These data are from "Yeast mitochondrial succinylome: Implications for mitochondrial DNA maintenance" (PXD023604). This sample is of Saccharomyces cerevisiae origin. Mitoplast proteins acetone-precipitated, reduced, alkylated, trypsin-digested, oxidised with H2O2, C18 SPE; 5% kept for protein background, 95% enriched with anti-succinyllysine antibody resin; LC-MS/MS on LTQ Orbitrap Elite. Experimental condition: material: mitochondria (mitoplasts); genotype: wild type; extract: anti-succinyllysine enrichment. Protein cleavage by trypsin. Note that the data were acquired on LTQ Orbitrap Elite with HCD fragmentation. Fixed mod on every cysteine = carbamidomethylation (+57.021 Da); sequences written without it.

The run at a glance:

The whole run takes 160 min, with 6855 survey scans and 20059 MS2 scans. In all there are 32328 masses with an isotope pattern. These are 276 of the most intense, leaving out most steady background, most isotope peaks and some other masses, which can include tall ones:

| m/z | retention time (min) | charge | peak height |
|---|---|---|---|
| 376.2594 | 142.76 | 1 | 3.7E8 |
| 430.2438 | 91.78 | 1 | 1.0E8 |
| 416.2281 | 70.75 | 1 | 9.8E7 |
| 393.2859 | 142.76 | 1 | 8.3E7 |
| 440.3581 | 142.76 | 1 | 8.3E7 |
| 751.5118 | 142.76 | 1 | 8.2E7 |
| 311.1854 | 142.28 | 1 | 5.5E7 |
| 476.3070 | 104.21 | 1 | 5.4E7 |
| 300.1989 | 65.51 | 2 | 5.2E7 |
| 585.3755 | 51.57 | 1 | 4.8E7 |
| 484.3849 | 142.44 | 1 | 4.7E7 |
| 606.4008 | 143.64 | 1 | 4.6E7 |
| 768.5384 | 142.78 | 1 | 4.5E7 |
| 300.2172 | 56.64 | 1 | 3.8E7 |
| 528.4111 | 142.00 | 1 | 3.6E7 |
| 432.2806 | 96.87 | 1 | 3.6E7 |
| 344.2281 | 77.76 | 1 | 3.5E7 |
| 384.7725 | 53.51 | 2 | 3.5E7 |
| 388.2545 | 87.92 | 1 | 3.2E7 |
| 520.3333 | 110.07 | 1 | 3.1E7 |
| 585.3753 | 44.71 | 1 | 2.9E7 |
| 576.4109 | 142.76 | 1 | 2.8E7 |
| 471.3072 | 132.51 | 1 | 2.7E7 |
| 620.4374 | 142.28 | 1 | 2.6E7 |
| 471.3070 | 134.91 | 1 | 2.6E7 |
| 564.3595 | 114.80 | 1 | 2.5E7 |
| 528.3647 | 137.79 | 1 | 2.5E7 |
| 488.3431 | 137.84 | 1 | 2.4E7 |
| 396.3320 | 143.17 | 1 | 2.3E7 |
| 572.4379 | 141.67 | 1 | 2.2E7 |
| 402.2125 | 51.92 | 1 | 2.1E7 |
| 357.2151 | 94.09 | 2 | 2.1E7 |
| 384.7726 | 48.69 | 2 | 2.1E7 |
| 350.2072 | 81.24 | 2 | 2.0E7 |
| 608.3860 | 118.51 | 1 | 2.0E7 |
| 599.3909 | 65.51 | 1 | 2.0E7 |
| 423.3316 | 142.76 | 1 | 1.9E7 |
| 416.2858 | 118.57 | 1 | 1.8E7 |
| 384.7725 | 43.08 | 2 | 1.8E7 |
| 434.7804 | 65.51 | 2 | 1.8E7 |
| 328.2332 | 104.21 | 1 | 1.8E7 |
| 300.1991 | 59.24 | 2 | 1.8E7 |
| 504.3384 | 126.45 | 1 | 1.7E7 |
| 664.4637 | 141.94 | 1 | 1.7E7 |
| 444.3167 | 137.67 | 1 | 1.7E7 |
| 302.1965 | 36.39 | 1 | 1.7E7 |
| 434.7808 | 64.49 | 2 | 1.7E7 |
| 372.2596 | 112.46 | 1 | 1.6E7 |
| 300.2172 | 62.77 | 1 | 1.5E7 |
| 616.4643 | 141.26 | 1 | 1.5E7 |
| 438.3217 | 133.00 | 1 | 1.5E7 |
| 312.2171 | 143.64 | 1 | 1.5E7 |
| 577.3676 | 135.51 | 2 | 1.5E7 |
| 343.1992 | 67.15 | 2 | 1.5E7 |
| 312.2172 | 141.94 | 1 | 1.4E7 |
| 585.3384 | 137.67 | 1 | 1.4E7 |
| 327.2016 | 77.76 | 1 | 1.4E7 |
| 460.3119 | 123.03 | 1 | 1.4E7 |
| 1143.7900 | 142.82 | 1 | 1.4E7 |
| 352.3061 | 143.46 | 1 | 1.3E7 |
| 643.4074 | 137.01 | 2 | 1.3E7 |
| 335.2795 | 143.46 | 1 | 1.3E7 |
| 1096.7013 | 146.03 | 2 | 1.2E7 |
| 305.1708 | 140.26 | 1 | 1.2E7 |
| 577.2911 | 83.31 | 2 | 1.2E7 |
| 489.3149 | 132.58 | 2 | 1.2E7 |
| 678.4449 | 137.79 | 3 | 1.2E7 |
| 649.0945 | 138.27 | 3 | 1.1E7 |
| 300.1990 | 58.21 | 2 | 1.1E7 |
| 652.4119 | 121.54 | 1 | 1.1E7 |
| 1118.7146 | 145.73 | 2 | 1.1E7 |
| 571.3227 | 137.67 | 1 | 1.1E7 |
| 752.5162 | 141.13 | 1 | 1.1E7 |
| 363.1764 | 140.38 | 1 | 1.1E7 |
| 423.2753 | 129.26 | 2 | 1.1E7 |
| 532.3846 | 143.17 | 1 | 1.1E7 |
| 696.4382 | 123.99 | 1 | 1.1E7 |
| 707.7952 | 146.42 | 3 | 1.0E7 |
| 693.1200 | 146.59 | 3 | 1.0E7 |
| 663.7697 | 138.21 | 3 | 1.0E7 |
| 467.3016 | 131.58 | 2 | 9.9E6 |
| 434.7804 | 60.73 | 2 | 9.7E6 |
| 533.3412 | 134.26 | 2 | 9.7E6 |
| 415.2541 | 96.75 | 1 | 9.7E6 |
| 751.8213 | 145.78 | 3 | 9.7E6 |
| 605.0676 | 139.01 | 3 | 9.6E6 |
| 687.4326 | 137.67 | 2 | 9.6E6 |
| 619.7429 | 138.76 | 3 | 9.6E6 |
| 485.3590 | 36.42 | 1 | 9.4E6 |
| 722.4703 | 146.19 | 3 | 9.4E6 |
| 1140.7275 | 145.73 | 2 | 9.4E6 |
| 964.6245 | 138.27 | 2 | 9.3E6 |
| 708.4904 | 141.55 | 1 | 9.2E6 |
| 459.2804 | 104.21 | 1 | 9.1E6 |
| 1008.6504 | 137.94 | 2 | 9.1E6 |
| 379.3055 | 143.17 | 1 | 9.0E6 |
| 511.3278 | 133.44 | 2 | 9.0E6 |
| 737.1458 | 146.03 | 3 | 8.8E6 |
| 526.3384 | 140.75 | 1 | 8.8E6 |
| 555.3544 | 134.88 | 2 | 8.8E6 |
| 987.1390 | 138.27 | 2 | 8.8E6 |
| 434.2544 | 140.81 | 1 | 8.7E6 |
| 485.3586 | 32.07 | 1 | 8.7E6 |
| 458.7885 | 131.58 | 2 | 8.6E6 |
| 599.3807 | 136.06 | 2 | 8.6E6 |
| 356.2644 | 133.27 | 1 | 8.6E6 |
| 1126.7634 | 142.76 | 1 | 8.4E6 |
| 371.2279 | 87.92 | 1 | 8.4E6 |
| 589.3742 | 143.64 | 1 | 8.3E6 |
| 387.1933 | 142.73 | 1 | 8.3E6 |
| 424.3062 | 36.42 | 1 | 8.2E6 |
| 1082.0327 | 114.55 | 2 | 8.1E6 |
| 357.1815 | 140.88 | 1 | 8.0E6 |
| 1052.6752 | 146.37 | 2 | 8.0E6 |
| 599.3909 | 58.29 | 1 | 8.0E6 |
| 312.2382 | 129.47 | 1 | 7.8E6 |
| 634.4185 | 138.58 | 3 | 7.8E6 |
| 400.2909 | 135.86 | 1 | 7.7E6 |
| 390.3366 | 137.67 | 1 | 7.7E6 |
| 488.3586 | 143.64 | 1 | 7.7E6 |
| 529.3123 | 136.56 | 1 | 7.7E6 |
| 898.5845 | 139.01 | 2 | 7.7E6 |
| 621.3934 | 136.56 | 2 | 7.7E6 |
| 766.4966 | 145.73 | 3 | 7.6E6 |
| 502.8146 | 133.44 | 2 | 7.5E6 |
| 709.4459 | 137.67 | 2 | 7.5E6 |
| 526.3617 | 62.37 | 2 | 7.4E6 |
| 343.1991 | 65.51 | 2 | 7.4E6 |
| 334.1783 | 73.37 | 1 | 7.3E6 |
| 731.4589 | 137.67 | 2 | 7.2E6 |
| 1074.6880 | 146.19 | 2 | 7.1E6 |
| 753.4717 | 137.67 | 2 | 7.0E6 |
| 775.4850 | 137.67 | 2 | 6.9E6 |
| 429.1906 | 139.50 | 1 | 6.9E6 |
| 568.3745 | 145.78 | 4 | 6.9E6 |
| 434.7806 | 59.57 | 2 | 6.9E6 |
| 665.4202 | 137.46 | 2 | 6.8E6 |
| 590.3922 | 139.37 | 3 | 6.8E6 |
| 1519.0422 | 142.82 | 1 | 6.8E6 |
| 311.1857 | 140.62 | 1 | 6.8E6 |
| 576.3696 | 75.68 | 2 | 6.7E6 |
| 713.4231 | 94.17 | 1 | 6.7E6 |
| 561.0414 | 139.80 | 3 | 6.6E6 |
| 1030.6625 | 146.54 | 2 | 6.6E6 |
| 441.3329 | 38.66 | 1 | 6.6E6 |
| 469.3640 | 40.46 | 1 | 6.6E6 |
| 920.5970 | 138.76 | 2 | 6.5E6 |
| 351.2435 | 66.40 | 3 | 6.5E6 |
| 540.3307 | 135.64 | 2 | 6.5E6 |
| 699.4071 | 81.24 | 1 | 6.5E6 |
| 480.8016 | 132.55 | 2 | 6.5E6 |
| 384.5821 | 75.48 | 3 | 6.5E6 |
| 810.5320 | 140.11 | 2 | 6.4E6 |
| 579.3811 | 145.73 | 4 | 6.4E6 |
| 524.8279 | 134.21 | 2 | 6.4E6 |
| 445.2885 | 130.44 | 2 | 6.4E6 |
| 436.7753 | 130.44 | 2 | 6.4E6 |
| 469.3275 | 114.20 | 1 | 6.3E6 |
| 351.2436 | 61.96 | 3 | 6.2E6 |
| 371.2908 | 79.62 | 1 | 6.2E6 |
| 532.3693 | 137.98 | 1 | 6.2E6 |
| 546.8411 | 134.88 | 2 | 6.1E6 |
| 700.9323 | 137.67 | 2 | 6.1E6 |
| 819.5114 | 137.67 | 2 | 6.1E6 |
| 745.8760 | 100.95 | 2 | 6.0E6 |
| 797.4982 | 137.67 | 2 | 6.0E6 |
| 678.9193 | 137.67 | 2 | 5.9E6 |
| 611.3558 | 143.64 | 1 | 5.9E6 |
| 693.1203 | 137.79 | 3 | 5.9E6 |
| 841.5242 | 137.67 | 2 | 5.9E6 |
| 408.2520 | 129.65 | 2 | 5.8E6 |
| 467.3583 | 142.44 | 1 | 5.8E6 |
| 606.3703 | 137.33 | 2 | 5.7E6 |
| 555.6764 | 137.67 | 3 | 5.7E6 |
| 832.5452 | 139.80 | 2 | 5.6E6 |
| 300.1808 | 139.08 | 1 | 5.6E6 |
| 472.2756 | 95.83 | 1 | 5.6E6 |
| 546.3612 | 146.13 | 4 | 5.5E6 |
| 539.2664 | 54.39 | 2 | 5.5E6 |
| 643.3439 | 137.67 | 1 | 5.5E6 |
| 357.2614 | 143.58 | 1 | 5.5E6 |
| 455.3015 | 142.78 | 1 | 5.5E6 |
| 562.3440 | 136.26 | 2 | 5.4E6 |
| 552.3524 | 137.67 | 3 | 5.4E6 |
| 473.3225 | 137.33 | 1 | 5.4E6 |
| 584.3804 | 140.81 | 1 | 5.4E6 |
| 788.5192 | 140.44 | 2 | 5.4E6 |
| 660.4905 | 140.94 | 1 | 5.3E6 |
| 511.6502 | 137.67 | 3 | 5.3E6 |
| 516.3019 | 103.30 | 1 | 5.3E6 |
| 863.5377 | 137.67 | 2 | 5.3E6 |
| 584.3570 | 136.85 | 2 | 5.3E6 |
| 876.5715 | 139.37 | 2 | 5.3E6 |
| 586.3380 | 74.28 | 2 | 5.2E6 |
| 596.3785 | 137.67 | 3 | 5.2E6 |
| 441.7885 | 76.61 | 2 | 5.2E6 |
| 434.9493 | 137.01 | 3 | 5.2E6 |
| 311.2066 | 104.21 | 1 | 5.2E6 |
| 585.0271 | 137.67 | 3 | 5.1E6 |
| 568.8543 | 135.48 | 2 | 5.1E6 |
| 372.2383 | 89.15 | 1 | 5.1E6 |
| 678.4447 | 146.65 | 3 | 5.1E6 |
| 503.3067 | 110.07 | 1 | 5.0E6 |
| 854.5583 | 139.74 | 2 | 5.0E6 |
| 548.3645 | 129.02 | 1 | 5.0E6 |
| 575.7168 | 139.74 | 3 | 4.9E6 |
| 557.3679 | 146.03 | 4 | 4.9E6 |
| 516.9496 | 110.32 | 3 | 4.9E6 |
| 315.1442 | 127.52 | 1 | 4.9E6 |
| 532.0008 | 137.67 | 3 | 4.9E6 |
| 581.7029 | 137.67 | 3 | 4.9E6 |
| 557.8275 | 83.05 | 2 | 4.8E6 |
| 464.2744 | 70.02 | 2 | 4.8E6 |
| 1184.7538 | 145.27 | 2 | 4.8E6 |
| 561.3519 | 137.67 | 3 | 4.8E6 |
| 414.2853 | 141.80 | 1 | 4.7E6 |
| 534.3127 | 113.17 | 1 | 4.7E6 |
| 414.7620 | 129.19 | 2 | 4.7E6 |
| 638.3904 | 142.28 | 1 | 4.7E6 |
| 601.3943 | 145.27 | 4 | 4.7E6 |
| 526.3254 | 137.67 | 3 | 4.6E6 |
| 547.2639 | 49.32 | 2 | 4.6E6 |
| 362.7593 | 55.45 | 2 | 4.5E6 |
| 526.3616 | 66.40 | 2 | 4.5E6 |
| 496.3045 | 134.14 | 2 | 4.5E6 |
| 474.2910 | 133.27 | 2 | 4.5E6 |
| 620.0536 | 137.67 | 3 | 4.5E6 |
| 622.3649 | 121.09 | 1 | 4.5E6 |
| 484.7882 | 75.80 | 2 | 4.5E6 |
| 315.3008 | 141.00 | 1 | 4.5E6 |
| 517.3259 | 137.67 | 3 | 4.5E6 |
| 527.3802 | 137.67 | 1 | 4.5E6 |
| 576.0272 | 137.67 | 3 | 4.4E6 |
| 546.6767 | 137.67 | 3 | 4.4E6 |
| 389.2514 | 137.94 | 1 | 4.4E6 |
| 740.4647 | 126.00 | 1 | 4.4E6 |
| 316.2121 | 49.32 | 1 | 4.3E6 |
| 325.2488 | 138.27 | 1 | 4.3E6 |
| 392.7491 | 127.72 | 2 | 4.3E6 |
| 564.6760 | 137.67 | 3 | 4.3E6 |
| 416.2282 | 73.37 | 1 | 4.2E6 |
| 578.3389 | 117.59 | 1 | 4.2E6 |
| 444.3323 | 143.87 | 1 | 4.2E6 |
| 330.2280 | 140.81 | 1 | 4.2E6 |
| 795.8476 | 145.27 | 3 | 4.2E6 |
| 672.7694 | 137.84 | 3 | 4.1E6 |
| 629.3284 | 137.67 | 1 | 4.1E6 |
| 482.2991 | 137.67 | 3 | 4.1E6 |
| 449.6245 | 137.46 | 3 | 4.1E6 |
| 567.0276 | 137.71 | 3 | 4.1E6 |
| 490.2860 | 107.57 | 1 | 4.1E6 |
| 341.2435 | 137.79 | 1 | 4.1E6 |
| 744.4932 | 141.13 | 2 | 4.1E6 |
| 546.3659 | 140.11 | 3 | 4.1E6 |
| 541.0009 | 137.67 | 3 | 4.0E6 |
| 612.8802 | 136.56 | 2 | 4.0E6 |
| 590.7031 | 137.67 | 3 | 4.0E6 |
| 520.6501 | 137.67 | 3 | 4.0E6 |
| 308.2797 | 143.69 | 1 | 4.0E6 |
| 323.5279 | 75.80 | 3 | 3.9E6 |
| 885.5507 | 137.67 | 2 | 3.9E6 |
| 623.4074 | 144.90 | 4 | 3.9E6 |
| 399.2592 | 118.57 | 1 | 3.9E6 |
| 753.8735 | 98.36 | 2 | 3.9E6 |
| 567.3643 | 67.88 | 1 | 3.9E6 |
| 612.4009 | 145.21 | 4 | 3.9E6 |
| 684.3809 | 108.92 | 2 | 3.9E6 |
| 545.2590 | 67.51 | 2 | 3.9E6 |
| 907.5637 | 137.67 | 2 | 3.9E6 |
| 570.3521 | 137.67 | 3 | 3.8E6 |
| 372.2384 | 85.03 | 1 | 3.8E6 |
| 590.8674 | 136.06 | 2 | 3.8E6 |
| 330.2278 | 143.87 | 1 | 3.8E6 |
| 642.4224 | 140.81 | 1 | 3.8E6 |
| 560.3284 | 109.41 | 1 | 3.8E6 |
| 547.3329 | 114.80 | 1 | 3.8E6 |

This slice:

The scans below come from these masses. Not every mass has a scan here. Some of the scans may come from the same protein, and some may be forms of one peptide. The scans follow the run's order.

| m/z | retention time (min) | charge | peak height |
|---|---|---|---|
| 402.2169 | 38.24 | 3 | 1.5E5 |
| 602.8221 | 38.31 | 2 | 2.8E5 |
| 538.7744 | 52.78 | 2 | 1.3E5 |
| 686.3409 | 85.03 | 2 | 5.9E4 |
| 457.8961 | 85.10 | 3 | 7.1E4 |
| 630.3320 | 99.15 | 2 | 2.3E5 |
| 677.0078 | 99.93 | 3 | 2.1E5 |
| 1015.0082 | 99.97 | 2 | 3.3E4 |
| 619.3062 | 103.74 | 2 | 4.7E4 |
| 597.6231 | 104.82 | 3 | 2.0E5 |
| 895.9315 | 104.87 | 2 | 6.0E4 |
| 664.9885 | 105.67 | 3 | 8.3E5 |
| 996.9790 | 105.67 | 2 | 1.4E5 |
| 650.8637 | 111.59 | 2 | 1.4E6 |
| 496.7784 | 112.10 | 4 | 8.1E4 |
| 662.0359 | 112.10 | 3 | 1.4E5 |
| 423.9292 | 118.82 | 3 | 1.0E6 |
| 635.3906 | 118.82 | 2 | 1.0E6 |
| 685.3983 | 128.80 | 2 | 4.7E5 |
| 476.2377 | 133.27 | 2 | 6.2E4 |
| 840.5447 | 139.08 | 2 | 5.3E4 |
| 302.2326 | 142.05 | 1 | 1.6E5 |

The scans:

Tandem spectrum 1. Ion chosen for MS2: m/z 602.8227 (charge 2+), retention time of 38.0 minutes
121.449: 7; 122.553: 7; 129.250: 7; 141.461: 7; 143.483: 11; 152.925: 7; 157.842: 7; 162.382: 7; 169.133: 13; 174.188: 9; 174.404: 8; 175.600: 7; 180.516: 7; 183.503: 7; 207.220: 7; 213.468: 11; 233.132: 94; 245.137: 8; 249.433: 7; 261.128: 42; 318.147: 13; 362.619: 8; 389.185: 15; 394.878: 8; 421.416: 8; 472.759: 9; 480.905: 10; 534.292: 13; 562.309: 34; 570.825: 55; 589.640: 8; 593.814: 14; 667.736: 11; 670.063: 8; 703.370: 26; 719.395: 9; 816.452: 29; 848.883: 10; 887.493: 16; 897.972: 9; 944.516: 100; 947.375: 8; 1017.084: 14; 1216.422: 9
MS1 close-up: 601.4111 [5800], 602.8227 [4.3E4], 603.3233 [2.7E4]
Peak identities: y9 944.516, a2 233.132, parent-64(2+) 570.825, b2 261.128, y7 816.452, y6 703.370, y8 887.493, b4 389.185, parent-18(2+) 593.814, b3 318.147, y9(2+) 472.759
ID: M[+15.9949]IGAINAENKK (60%); alternatively none of these (40%)
From: Aconitate hydratase, mitochondrial (ACO1, P19414), if the peptide is right

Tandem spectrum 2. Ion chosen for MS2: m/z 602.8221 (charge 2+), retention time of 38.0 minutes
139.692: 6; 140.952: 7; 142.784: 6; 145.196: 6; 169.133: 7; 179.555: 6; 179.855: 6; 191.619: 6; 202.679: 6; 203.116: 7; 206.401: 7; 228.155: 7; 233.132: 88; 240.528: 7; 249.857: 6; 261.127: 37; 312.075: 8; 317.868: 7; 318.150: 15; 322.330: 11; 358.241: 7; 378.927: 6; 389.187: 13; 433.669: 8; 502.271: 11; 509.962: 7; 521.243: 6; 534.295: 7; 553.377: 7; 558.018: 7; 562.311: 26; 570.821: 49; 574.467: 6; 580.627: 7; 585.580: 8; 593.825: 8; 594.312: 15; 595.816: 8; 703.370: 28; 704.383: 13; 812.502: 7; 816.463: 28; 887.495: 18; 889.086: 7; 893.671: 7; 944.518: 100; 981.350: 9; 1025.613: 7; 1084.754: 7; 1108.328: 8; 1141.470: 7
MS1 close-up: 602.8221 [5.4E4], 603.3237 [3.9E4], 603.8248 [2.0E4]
Peak identities: y9 944.518, a2 233.132, parent-64(2+) 570.821, b2 261.127, y7 816.463, y6 703.370, y8 887.495, b3 318.150, parent-17(2+) 594.312, b4 389.187, b5 502.271, parent-18(2+) 593.825
ID: M[+15.9949]IGAINAENKK (60%); alternatively none of these (40%)
From: Aconitate hydratase, mitochondrial (ACO1, P19414), if the peptide is right

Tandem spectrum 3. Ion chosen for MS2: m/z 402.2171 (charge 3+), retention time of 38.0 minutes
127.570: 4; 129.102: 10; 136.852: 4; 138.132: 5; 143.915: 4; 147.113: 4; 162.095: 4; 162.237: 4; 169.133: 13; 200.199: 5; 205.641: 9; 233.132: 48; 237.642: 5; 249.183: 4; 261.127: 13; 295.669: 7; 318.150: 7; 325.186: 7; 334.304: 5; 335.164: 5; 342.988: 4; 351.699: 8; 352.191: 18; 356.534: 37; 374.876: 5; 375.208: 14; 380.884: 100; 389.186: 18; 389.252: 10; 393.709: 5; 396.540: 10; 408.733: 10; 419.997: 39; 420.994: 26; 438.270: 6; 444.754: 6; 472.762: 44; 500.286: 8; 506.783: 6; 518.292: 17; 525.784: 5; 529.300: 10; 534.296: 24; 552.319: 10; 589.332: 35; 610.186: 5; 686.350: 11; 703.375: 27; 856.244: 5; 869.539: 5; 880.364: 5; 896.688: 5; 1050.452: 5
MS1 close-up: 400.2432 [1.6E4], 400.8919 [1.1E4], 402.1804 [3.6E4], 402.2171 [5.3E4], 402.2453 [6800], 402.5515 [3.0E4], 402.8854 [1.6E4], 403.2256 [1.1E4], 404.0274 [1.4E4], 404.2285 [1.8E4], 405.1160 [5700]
Peak identities: parent-64(3+) 380.884, a2 233.132, y9(2+) 472.762, y5 589.332, y6 703.375, b4 389.186, y6(2+) 352.191, y4 518.292, b2 261.127, y6-17 686.350, y3 389.252, y10(2+) 529.300, y1-18 129.102, b6-64 552.319, parent-17(3+) 396.540, y7(2+) 408.733, y4-18 500.286, b4-64 325.186, b3 318.150, b5-64 438.270, y1 147.113
ID: M[+15.9949]IGAINAENKK (99%)
From: Aconitate hydratase, mitochondrial (ACO1, P19414)

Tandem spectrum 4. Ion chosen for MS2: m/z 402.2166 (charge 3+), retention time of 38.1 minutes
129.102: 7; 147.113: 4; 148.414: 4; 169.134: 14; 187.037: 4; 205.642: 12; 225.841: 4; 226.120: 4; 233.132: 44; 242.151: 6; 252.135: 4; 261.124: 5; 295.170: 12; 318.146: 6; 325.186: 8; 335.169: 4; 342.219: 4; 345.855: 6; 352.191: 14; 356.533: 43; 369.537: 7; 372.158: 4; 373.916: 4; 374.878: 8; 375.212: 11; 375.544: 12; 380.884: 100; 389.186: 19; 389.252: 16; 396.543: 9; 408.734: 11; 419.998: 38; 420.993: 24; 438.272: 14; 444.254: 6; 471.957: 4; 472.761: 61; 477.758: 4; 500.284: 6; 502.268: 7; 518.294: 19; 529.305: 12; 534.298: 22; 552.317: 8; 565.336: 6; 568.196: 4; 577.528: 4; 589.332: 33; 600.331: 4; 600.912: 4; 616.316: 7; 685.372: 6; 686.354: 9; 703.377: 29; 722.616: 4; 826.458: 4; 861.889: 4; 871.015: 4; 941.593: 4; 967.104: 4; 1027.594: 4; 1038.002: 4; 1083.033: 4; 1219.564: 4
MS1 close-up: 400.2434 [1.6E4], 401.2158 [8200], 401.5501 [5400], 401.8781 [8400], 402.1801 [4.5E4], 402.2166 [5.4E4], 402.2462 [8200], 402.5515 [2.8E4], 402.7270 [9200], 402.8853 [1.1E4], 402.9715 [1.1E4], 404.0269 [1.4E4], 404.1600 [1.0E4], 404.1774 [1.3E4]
The same precursor as scan 3 and at about the same time. Shared peaks include scan 3's y3, y4, y5, y6, y6(2+), y7(2+), y9(2+) and y10(2+).
Peak identities: parent-64(3+) 380.884, y9(2+) 472.761, a2 233.132, y5 589.332, y6 703.377, y4 518.294, b4 389.186, y3 389.252, y6(2+) 352.191, b5-64 438.272, y5(2+) 295.170, y10(2+) 529.305, y7(2+) 408.734, parent-17(3+) 396.543, y6-17 686.354, b4-64 325.186, b6-64 552.317, b6 616.316, b5 502.268, y1-18 129.102, y8(2+) 444.254, b3 318.146, internal IGA 242.151, y4-18 500.284, b2 261.124, y1 147.113
ID: M[+15.9949]IGAINAENKK (99%)
From: Aconitate hydratase, mitochondrial (ACO1, P19414)

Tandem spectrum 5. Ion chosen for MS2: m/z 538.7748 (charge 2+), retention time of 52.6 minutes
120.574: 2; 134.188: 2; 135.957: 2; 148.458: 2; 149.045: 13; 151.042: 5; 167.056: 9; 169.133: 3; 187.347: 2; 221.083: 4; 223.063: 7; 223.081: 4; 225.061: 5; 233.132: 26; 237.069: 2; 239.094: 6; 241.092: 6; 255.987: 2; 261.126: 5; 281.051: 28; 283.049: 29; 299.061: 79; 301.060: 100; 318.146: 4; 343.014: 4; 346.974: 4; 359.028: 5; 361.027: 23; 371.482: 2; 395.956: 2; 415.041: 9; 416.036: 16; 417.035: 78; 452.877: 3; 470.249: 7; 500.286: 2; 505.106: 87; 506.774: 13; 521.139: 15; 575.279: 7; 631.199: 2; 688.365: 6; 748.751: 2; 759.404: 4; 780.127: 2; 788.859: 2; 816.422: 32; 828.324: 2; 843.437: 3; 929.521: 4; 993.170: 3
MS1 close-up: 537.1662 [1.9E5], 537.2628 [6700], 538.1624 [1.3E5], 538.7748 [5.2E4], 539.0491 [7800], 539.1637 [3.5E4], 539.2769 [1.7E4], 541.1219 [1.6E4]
Relative to scan 4, this peptide measures about 128.09 Da lighter. The peaks in common include scan 4's b2 and b3. Moved by the same mass: scan 4's y6 to 575.279 (y5 here).
Peak identities: y8 816.422, a2 233.132, parent-64(2+) 506.774, y5 575.279, y6 688.365, b2 261.126, b3 318.146, y7 759.404, y9 929.521
ID: M[+15.9949]IGAINAENK (75%); alternatively none of these (25%)
From: Aconitate hydratase, mitochondrial (ACO1, P19414), if the peptide is right

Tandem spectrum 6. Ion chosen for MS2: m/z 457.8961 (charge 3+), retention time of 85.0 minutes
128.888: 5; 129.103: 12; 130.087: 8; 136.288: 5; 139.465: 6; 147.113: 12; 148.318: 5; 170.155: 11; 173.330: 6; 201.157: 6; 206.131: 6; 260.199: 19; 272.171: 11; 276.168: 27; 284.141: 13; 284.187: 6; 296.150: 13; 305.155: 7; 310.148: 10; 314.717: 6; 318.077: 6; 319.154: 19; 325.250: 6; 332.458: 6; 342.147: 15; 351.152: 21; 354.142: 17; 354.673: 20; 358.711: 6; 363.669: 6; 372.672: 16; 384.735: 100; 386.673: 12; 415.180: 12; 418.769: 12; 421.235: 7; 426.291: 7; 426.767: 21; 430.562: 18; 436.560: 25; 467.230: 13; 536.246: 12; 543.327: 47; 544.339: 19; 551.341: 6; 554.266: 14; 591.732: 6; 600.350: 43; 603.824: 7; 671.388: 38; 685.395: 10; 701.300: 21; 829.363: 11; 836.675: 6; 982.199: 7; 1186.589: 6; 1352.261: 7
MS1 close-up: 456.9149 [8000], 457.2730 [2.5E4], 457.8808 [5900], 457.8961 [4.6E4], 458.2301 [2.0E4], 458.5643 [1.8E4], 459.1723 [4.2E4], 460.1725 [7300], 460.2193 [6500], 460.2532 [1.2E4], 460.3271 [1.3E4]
Peak identities: y4 543.327, y5 600.350, y6 671.388, b6 701.300, b6(2+) 351.152, y2 260.199, b3 354.142, b6-18(2+) 342.147, b5 554.266, b4 467.230, b7(2+) 386.673, b8(2+) 415.180, y1-18 129.103, b5-18 536.246, y1 147.113, y4(2+) 272.171, b8 829.363, y1-17 130.087
ID: TDHISM[+15.9949]AGPWLK (99%)
From: Aconitate hydratase, mitochondrial (ACO1, P19414)

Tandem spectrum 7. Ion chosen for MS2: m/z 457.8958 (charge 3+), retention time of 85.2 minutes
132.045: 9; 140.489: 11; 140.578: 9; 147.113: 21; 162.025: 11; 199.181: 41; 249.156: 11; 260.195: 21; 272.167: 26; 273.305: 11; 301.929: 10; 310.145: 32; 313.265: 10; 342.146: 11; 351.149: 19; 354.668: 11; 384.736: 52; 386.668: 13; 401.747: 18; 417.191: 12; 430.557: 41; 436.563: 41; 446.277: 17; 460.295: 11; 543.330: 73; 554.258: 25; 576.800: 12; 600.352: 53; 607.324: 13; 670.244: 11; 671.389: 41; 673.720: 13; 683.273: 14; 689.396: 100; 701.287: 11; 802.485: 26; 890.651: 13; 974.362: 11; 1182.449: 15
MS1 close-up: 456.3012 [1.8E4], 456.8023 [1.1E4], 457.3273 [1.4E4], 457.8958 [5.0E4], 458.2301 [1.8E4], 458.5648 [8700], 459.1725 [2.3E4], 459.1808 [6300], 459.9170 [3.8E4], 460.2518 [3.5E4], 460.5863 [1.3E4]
Same precursor as scan 6 and at about the same time. The peaks in common include scan 6's b6(2+), b7(2+), y1, y2, y4, y4(2+), y5 and y6.
Peak identities: y4 543.330, y5 600.352, y6 671.389, parent-64(3+) 436.563, y4(2+) 272.167, b5 554.258, y1 147.113, y2 260.195, b6(2+) 351.149, y3 446.277, b6-18 683.273, b7(2+) 386.668, b6-18(2+) 342.146, b6 701.287
ID: TDHISM[+15.9949]AGPWLK (99%)
From: Aconitate hydratase, mitochondrial (ACO1, P19414)

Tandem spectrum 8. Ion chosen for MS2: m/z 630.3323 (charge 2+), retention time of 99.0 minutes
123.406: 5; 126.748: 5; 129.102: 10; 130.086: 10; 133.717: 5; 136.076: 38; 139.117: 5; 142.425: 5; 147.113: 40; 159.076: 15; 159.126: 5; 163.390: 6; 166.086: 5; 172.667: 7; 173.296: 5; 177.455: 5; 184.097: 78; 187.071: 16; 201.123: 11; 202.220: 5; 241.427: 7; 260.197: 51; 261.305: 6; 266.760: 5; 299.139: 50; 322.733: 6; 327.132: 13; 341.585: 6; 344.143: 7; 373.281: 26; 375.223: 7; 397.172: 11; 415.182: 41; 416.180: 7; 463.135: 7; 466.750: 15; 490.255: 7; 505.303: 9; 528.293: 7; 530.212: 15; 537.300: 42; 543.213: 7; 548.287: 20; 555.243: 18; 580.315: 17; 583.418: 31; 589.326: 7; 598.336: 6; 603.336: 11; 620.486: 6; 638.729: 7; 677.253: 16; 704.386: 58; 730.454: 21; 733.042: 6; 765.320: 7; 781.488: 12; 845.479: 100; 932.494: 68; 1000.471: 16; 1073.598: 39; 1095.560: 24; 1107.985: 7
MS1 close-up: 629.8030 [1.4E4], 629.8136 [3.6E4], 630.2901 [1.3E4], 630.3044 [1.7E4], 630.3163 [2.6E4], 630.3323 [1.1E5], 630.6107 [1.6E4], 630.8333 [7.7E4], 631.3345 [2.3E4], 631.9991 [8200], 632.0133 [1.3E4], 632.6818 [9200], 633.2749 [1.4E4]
Peak identities: y7 845.479, y2 260.197, y8(2+) 537.300, b3 415.182, y1 147.113, y8 1073.598, y5 583.418, y3 373.281, y6 730.454, b5 677.253, b2 187.071, b8 1000.471, a2 159.076, b4 530.212, y7-64 781.488, b3-18 397.172, y1-17 130.086, y1-18 129.102, y8-64(2+) 505.303, y8-18(2+) 528.293, internal K[+100.0160]D 344.143, parent-64(2+) 598.336
ID: DAK[+100.0160]DM[+15.9949]PILIK (99%)
From: Aconitate hydratase, mitochondrial (ACO1, P19414)

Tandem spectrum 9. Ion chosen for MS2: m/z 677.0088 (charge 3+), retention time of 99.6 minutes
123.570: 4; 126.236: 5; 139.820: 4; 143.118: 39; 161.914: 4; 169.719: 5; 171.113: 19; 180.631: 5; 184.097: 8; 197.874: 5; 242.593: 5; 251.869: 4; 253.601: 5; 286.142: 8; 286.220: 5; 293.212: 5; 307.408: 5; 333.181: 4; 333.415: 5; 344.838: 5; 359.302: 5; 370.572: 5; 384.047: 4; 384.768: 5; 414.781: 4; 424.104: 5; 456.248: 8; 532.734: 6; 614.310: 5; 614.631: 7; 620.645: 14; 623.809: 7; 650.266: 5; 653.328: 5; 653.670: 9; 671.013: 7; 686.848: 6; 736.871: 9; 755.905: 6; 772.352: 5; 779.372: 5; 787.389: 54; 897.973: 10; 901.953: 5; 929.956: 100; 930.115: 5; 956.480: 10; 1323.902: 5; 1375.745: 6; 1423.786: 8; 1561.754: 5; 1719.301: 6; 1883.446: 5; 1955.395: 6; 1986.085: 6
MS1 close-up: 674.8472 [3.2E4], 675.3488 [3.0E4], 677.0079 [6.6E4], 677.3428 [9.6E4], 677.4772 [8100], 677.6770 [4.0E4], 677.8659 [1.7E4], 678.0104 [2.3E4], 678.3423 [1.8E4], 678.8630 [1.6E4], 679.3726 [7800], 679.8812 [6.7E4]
Peak identities: y16(2+) 929.956, y14(2+) 787.389, a2 143.118, b2 171.113, y13(2+) 736.871, b4 456.248, internal GK[+100.0160] 286.142, y17(3+) 653.328
ID: AVGK[+100.0160]TTTDHISM[+15.9949]AGPWLK (60%); alternatively none of these (40%)
From: Aconitate hydratase, mitochondrial (ACO1, P19414), if the peptide is right

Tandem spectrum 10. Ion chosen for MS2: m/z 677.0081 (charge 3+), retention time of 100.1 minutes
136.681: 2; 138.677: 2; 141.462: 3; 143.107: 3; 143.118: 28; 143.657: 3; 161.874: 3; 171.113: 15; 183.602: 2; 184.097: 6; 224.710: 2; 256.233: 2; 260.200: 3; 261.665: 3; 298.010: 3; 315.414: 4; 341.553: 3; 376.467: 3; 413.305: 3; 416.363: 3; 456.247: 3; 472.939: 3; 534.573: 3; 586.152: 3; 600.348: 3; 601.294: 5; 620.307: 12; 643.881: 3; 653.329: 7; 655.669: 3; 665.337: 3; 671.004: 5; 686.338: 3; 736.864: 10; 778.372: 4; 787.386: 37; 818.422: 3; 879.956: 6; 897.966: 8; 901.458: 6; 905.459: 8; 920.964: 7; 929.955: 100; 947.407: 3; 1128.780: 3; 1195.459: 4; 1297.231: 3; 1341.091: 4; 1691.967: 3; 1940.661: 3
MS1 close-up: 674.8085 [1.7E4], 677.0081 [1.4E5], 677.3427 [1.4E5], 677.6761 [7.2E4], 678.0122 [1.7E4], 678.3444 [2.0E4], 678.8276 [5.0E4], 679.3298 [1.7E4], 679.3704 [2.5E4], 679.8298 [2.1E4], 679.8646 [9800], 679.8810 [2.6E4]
Peak identities: y16(2+) 929.955, y14(2+) 787.386, a2 143.118, b2 171.113, y16(3+) 620.307, y13(2+) 736.864, y8 905.459, y17(3+) 653.329, y16-18(2+) 920.964, y15(2+) 901.458, y15(3+) 601.294, parent-18(3+) 671.004, y14-18(2+) 778.372, parent-64(3+) 655.669, y12(2+) 686.338, b4 456.247, y7 818.422, y2 260.200, y5 600.348
ID: AVGK[+100.0160]TTTDHISM[+15.9949]AGPWLK (99%)
From: Aconitate hydratase, mitochondrial (ACO1, P19414)

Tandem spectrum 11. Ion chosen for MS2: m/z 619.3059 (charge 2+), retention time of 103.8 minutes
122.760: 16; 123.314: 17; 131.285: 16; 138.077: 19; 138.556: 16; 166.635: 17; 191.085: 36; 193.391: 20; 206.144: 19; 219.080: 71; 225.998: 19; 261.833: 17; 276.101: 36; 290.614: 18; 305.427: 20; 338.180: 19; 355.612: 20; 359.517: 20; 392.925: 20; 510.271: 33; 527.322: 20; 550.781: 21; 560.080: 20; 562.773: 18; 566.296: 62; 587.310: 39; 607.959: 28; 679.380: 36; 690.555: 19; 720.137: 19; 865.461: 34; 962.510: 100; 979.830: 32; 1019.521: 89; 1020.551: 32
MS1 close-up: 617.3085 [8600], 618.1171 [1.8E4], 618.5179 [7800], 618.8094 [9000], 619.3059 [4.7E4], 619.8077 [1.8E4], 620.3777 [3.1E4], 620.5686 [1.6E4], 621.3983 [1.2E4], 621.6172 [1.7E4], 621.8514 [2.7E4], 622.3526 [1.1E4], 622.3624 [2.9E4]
Peak identities: y6 962.510, y7 1019.521, b2 219.080, y3 566.296, parent-64(2+) 587.310, y4 679.380, a2 191.085, b3 276.101, y5 865.461, y7(2+) 510.271, y2 338.180
ID: M[+15.9949]AGPWLK[+100.0160]YR (90%)
From: Aconitate hydratase, mitochondrial (ACO1, P19414)

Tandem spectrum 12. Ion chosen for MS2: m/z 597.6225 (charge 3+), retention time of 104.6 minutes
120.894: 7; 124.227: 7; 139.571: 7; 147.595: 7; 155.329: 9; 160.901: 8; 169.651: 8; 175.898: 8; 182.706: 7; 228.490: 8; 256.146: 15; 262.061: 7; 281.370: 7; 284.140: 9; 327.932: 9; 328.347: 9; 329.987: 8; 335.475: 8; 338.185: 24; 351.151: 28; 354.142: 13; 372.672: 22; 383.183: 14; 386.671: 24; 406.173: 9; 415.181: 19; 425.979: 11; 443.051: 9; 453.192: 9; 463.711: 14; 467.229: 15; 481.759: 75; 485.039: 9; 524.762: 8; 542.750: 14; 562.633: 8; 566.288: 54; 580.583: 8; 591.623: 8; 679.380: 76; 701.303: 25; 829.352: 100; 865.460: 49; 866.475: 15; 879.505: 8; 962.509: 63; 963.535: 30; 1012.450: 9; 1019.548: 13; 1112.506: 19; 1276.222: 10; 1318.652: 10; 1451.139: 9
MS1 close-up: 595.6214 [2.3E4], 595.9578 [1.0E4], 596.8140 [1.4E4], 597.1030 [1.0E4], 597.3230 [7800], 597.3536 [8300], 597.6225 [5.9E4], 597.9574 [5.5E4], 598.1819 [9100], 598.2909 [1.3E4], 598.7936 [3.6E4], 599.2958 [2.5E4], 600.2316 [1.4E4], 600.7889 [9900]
Compared with scan 11, this peptide measures about 553.25 Da heavier. Shared peaks include scan 11's y2, y3, y4, y5 and y6. Moved by the same mass: that scan's b3 to 829.352 (b8 here).
Peak identities: b8 829.352, y4 679.380, y6(2+) 481.759, y6 962.509, y3 566.288, y5 865.460, b6(2+) 351.151, b6 701.303, b7(2+) 386.671, y2 338.185, b8(2+) 415.181, internal PW-28 256.146, b4 467.229, b9(2+) 463.711, b3 354.142, y7 1019.548, internal PW 284.140, b8-18(2+) 406.173, parent-18(3+) 591.623
ID: TDHISM[+15.9949]AGPWLK[+100.0160]YR (90%)
From: Aconitate hydratase, mitochondrial (ACO1, P19414)

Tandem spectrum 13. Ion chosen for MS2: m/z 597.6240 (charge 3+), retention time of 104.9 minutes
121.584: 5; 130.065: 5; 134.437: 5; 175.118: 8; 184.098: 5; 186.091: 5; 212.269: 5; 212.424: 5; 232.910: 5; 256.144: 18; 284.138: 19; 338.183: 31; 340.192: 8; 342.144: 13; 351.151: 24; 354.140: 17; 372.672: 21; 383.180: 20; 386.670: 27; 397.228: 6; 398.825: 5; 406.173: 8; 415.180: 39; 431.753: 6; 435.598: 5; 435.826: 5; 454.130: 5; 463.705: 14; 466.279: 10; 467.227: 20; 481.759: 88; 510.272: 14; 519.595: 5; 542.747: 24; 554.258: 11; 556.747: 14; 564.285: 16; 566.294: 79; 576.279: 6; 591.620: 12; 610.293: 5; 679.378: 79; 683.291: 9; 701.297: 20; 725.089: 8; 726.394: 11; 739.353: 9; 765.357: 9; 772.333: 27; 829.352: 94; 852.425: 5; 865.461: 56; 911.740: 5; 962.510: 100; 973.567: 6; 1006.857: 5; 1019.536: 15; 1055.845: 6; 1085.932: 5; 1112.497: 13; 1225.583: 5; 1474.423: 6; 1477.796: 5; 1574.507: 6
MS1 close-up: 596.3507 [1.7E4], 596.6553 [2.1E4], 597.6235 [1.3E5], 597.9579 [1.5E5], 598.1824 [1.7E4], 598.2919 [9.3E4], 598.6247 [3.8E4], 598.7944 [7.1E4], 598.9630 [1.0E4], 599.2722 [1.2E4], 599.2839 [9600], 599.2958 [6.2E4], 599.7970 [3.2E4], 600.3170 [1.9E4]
Same precursor as scan 12 and at about the same time. Recurring here: that scan's b9(2+), y2, y3, y4, y5, y6, y6(2+) and y7.
Peak identities: y6 962.510, b8 829.352, y6(2+) 481.759, y3 566.294, y4 679.378, y5 865.461, b8(2+) 415.180, y2 338.183, b7(2+) 386.670, b7 772.333, b6(2+) 351.151, b6 701.297, b4 467.227, internal PW 284.138, internal PW-28 256.144, b3 354.140, y7 1019.536, y7(2+) 510.272, b9(2+) 463.705, b10(2+) 556.747, b6-18(2+) 342.144, b10 1112.497, parent-18(3+) 591.620, b5 554.258, b6-18 683.291, b8-64 765.357, y4(2+) 340.192, y1 175.118, b8-18(2+) 406.173, internal PWL 397.228, b11 1225.583
ID: TDHISM[+15.9949]AGPWLK[+100.0160]YR (90%)
From: Aconitate hydratase, mitochondrial (ACO1, P19414)

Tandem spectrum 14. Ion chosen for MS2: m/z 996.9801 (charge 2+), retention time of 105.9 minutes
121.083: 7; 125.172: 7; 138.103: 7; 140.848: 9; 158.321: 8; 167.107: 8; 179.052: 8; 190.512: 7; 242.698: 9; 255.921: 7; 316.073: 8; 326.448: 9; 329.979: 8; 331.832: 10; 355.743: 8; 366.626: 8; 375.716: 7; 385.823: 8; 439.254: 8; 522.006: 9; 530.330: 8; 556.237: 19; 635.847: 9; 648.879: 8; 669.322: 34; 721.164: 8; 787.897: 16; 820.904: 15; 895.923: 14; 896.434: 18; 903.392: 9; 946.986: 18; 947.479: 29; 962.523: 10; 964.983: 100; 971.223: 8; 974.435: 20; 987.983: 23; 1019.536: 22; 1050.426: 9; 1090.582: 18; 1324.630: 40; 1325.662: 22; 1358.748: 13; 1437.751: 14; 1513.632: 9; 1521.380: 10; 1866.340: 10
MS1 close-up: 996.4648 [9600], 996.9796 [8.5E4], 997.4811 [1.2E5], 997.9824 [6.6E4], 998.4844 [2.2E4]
Compared with scan 13, the neutral mass is about 202.10 Da heavier. Shared peaks include that scan's y6 and y7. Shifted by that mass: that scan's b3 to 556.237 (b5 here), b4 to 669.322 (b6 here), b6 to 903.392 (b8 here), b7 to 974.435 (b9 here).
Peak identities: parent-64(2+) 964.983, y10 1324.630, b6 669.322, parent-18(2+) 987.983, y7 1019.536, b9 974.435, b5 556.237, y8 1090.582, y12(2+) 787.897, y14(2+) 895.923, y6 962.523, b8 903.392
ID: TTTDHISM[+15.9949]AGPWLK[+100.0160]YR (90%)
From: Aconitate hydratase, mitochondrial (ACO1, P19414)

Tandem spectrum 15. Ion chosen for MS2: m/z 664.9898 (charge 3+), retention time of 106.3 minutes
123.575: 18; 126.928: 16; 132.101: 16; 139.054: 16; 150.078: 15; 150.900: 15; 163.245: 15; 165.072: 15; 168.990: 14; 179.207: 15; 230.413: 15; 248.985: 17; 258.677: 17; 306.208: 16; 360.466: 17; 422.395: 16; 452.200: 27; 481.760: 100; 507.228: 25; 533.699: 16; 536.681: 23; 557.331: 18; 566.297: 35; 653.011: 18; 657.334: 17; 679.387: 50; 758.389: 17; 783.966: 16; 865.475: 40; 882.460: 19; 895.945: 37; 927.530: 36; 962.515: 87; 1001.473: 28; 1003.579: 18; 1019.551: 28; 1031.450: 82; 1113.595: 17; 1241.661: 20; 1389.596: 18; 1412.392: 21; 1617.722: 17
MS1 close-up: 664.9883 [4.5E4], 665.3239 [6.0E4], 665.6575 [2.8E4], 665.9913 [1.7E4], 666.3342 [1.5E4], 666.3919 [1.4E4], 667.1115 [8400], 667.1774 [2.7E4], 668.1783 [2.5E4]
Compared with scan 13, this peptide measures about 202.10 Da heavier. Recurring here: that scan's y3, y4, y5, y6, y6(2+) and y7. Moved by the same mass, divided by the ion's charge: that scan's b6(2+) to 452.200 (b8(2+) here), b8 to 1031.450 (b10 here).
Peak identities: y6(2+) 481.760, y6 962.515, b10 1031.450, y4 679.387, y5 865.475, y14(2+) 895.945, y3 566.297, y7 1019.551, b8(2+) 452.200, b10-18(2+) 507.228
ID: TTTDHISM[+15.9949]AGPWLK[+100.0160]YR (90%)
From: Aconitate hydratase, mitochondrial (ACO1, P19414)

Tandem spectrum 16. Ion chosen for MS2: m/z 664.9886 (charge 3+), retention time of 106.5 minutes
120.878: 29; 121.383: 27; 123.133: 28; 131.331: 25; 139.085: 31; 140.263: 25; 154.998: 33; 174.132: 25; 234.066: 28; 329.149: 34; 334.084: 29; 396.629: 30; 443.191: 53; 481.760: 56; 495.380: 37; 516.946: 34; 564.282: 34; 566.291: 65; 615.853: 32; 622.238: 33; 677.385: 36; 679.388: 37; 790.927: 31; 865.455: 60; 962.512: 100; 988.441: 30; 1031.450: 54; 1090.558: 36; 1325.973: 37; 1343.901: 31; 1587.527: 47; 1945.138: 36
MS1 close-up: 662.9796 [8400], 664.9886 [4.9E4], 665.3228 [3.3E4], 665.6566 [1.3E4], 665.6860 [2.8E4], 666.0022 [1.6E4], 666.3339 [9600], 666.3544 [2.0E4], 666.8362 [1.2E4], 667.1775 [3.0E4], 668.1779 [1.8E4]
The same precursor as scan 15 and at about the same time. Recurring here: that scan's b10, y3, y4, y5, y6 and y6(2+).
Peak identities: y6 962.512, y3 566.291, y5 865.455, y6(2+) 481.760, b10 1031.450, b8-18(2+) 443.191, y4 679.388, y8 1090.558
ID: TTTDHISM[+15.9949]AGPWLK[+100.0160]YR (90%)
From: Aconitate hydratase, mitochondrial (ACO1, P19414)

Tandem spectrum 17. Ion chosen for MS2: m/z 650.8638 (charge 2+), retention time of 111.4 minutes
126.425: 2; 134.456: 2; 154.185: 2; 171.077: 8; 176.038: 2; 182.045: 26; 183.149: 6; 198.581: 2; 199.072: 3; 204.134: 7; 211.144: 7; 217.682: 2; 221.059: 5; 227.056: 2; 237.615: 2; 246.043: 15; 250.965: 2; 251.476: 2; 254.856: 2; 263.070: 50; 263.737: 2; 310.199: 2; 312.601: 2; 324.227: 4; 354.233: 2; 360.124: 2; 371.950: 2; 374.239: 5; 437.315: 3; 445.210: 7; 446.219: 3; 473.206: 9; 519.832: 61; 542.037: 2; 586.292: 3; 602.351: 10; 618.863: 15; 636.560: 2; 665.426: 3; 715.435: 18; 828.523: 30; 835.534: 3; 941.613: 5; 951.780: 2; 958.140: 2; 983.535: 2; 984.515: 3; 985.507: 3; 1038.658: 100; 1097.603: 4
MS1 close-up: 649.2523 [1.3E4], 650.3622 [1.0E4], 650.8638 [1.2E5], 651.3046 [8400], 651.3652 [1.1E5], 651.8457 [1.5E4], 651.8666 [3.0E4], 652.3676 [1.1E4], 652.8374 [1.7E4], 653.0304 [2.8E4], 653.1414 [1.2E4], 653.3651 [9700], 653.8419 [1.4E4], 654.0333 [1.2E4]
Peak identities: y9 1038.658, y9(2+) 519.832, b2 263.070, y7 828.523, y6 715.435, parent-64(2+) 618.863, y5 602.351, b4 473.206, a4 445.210, internal PI 211.144, y2 204.134, internal PI-28 183.149, y8 941.613, y4 374.239, internal PIL 324.227, b9 1097.603, b5 586.292, internal PILIK[+100.0160] 665.426, b2-64 199.072, internal PILI 437.315, b3 360.124
ID: DM[+15.9949]PILIK[+100.0160]AVGK (99%)
From: Aconitate hydratase, mitochondrial (ACO1, P19414)

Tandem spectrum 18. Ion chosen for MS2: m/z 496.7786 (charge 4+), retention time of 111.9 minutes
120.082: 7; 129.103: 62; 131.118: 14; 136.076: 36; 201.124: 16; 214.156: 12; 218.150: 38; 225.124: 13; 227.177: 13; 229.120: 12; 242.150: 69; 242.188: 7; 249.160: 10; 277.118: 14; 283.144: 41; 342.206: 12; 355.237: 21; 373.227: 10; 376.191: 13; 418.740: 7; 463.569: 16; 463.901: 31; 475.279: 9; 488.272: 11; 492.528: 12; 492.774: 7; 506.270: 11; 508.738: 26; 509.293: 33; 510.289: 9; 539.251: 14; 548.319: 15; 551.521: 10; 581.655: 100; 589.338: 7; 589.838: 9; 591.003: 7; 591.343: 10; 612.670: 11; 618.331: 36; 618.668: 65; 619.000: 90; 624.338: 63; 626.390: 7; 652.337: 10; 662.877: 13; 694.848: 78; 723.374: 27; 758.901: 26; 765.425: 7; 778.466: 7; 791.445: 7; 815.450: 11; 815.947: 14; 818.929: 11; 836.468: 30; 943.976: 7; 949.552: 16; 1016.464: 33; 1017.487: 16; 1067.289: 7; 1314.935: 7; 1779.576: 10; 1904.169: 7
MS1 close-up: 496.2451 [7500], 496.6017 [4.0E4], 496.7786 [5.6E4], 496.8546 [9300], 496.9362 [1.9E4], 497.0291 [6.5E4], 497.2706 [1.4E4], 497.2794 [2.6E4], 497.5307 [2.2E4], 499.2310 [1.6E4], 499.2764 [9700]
Peak identities: y14(3+) 581.655, y11(2+) 694.848, b2 242.150, y15(3+) 624.338, y1-18 129.103, y2 218.150, y8 1016.464, y8(2+) 508.738, y12(2+) 758.901, b3 355.237, y11(3+) 463.569, y2-17 201.124, y13(2+)+i 815.947, b2-17 225.124, internal LL 227.177, a2 214.156, parent-17(4+) 492.528, y12(3+) 506.270, y13(2+) 815.450, internal KPF 373.227, b12(3+) 475.279, parent-17(4+)+i 492.774, imm. F 120.082, internal LK 242.188, b10(2+) 626.390
ID: LQLLKPFKPWDGK[+100.0160]DAK (99%)
From: Aconitate hydratase, mitochondrial (ACO1, P19414)

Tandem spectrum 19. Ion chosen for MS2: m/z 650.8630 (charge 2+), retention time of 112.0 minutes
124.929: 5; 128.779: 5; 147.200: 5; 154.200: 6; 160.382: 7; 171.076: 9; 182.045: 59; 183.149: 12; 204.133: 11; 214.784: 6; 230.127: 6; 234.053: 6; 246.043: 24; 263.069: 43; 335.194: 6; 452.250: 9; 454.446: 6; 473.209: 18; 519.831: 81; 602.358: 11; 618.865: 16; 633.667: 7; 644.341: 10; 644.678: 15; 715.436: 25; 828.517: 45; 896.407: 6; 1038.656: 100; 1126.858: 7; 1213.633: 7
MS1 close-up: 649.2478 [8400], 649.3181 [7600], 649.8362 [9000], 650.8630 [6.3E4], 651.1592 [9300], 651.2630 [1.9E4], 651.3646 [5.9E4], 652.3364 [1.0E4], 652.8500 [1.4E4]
Same precursor as scan 17. Shared peaks include that scan's b2, b4, y2, y5, y6, y7, y9 and y9(2+).
Peak identities: y9 1038.656, y9(2+) 519.831, y7 828.517, b2 263.069, y6 715.436, b4 473.209, parent-64(2+) 618.865, y5 602.358, y2 204.133
ID: DM[+15.9949]PILIK[+100.0160]AVGK (95%)
From: Aconitate hydratase, mitochondrial (ACO1, P19414)

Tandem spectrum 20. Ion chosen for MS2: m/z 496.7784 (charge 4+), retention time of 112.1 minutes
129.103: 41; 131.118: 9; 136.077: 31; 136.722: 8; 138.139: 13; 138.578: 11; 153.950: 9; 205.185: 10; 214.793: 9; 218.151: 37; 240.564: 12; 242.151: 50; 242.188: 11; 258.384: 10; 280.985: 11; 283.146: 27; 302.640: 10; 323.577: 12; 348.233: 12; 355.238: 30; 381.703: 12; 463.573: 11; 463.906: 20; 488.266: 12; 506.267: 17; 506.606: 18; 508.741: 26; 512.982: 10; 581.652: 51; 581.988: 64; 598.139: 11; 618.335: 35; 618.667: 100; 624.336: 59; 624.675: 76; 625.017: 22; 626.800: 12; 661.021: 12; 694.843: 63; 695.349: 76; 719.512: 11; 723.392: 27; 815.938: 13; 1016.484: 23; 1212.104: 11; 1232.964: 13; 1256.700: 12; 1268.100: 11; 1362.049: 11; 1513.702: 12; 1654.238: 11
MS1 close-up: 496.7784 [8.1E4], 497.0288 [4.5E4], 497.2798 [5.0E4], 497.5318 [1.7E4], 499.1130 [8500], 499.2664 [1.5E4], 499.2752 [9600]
The same precursor as scan 18 and at about the same time. Shared peaks include that scan's y2, y8, y8(2+), y11(2+), y11(3+), y12(3+), y14(3+) and y15(3+).
Peak identities: y15(3+)+i 624.675, y11(2+)+i 695.349, y14(3+)+i 581.988, y11(2+) 694.843, y15(3+) 624.336, y14(3+) 581.652, b2 242.151, y1-18 129.103, y2 218.151, b3 355.238, y8(2+) 508.741, y8 1016.484, y12(3+)+i 506.606, y12(3+) 506.267, y11(3+) 463.573
ID: LQLLKPFKPWDGK[+100.0160]DAK (90%)
From: Aconitate hydratase, mitochondrial (ACO1, P19414)

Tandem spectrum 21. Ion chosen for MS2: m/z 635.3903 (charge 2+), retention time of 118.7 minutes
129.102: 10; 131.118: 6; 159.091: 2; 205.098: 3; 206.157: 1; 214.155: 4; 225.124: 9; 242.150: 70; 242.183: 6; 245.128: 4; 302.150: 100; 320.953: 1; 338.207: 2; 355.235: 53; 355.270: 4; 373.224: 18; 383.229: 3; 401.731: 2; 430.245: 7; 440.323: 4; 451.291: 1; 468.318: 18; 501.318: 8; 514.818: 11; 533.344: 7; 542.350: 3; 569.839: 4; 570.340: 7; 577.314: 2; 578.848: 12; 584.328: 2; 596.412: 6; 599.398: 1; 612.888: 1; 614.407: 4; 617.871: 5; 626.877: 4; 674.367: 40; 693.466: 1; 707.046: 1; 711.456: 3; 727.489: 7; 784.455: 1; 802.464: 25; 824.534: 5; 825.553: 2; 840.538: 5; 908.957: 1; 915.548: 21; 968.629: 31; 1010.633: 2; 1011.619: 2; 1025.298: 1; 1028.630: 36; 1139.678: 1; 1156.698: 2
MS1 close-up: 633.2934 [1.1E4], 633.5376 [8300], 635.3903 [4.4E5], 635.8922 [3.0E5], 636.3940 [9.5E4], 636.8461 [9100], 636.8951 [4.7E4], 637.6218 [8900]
Compared with scan 18, the neutral mass is about 714.32 Da lighter. The peaks in common include scan 18's b2 and b3. Moved by the same mass, divided by the ion's charge: that scan's y8 to 302.150 (y2 here), y12(2+) to 401.731 (y6(2+) here).
Peak identities: y2 302.150, b2 242.150, b3 355.235, y5 674.367, y8 1028.630, b8 968.629, y6 802.464, y7 915.548, b4 468.318, internal KPF 373.224, y9(2+) 578.848, y8(2+) 514.818, b2-17 225.124, internal KPFK 501.318, b9(2+) 533.344, y9-17(2+) 570.340, y3 430.245, b5 596.412, b7 840.538, parent-17(2+) 626.877, a4 440.323, internal LLK 355.270, a2 214.155, internal PF 245.128, y1 205.098, imm. W 159.091, b3-17 338.207, y6(2+) 401.731, y9 1156.698, y4 577.314, b6 693.466, b4-17 451.291
ID: LQLLKPFKPW (99%)
From: Aconitate hydratase, mitochondrial (ACO1, P19414)

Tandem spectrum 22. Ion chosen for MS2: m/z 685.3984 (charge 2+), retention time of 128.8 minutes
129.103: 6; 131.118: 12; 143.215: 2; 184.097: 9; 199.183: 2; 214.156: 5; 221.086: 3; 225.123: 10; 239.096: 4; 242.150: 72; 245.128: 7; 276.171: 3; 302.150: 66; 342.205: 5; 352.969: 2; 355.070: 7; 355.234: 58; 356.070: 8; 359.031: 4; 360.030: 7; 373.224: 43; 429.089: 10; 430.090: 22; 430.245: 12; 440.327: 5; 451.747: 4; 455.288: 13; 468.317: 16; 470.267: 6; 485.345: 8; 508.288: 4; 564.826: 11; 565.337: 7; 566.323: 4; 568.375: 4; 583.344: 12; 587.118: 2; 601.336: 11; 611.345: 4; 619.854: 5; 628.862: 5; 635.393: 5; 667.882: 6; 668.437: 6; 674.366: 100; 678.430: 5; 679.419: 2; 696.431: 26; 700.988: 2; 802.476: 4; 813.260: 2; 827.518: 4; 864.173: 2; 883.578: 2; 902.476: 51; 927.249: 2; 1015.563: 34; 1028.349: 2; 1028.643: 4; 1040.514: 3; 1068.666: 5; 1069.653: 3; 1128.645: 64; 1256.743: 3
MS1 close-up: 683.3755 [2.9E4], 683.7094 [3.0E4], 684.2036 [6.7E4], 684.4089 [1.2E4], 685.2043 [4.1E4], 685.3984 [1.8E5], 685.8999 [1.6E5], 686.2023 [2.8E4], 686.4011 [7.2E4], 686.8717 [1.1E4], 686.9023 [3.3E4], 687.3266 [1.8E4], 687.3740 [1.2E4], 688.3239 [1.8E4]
Compared with scan 21, this peptide measures about 100.02 Da heavier. Recurring here: that scan's b2, b3, b4, y2, y3 and y5. Moved by the same mass, divided by the ion's charge: that scan's b5 to 696.431, y6 to 902.476, y6(2+) to 451.747, y7 to 1015.563, y8 to 1128.645.
Peak identities: y5 674.366, b2 242.150, y2 302.150, y8 1128.645, b3 355.234, y6 902.476, internal PFK 373.224, y7 1015.563, b5 696.431, b4 468.317, internal LLK[+100.0160] 455.288, y3 430.245, internal QLLK[+100.0160] 583.344, internal K[+100.0160]PFK 601.336, y8(2+) 564.826, b2-17 225.123, internal PF 245.128, a5 668.437, a2 214.156, internal LK[+100.0160] 342.205, y9(2+) 628.862, y7(2+) 508.288, y6(2+) 451.747, internal FK 276.171
ID: LQLLK[+100.0160]PFKPW (90%)
From: Aconitate hydratase, mitochondrial (ACO1, P19414)

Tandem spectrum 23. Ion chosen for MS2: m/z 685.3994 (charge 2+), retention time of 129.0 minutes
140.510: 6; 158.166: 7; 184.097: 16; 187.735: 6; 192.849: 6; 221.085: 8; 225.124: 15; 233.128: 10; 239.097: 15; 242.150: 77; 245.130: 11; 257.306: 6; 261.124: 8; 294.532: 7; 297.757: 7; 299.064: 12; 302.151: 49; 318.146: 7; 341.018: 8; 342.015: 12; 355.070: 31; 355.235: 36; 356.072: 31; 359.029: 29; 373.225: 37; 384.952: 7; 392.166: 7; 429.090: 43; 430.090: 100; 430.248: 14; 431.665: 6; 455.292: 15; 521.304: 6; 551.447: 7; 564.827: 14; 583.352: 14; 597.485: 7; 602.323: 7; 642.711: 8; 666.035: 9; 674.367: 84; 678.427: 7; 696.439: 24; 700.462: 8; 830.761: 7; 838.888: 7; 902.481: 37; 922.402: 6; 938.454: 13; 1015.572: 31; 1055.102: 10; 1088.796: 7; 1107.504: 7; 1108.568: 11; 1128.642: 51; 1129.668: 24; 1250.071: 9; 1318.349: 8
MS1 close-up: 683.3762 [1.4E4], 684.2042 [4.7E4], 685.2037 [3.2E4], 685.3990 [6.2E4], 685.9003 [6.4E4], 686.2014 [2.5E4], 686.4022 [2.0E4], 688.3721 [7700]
The same precursor as scan 22 and at about the same time. Shared peaks include scan 22's b5, y2, y3, y5, y6, y7, y8 and y8(2+).
Peak identities: y5 674.367, b2 242.150, y8 1128.642, y2 302.151, internal PFK 373.225, y6 902.481, b3 355.235, y7 1015.572, b5 696.439, b2-17 225.124, y3 430.248, y8(2+) 564.827, b9(2+) 583.352, internal PF 245.130, b5-18 678.427
ID: LQLLK[+100.0160]PFKPW (90%)
From: Aconitate hydratase, mitochondrial (ACO1, P19414)

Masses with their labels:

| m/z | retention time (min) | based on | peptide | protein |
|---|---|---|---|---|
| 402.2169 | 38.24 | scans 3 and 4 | M[+15.9949]IGAINAENKK | ACO1 |
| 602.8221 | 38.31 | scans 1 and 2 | M[+15.9949]IGAINAENKK (uncertain) | ACO1, if the peptide is right |
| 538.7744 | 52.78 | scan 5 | M[+15.9949]IGAINAENK (uncertain) | ACO1, if the peptide is right |
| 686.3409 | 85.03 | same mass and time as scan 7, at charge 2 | TDHISM[+15.9949]AGPWLK | ACO1 |
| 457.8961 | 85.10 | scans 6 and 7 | TDHISM[+15.9949]AGPWLK | ACO1 |
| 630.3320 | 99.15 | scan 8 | DAK[+100.0160]DM[+15.9949]PILIK | ACO1 |
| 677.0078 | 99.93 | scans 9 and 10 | AVGK[+100.0160]TTTDHISM[+15.9949]AGPWLK | ACO1 |
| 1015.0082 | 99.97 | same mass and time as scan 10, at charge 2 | AVGK[+100.0160]TTTDHISM[+15.9949]AGPWLK | ACO1 |
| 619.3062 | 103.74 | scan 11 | M[+15.9949]AGPWLK[+100.0160]YR | ACO1 |
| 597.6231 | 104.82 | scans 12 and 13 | TDHISM[+15.9949]AGPWLK[+100.0160]YR | ACO1 |
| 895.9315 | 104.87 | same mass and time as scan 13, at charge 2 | TDHISM[+15.9949]AGPWLK[+100.0160]YR | ACO1 |
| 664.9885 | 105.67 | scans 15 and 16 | TTTDHISM[+15.9949]AGPWLK[+100.0160]YR | ACO1 |
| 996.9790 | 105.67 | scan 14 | TTTDHISM[+15.9949]AGPWLK[+100.0160]YR | ACO1 |
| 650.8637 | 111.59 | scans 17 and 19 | DM[+15.9949]PILIK[+100.0160]AVGK | ACO1 |
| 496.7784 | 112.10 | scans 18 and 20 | LQLLKPFKPWDGK[+100.0160]DAK | ACO1 |
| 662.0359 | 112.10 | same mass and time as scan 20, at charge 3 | LQLLKPFKPWDGK[+100.0160]DAK | ACO1 |
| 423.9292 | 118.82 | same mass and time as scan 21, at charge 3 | LQLLKPFKPW | ACO1 |
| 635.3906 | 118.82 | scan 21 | LQLLKPFKPW | ACO1 |
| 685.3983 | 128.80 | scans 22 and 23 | LQLLK[+100.0160]PFKPW | ACO1 |
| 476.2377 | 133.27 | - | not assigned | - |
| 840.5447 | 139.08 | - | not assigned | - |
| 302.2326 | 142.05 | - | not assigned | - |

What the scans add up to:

- Scans 3, 4, 6, 7, 8, 10, 11, 12, 13, 14, 15, 16, 17, 18, 19, 20, 21, 22 and 23: 10 peptides of Aconitate hydratase, mitochondrial (ACO1, P19414). These scans cover residues 562-604 and 615-625 of its 778 residues. Scans 1, 2, 5 and 9 may belong here too.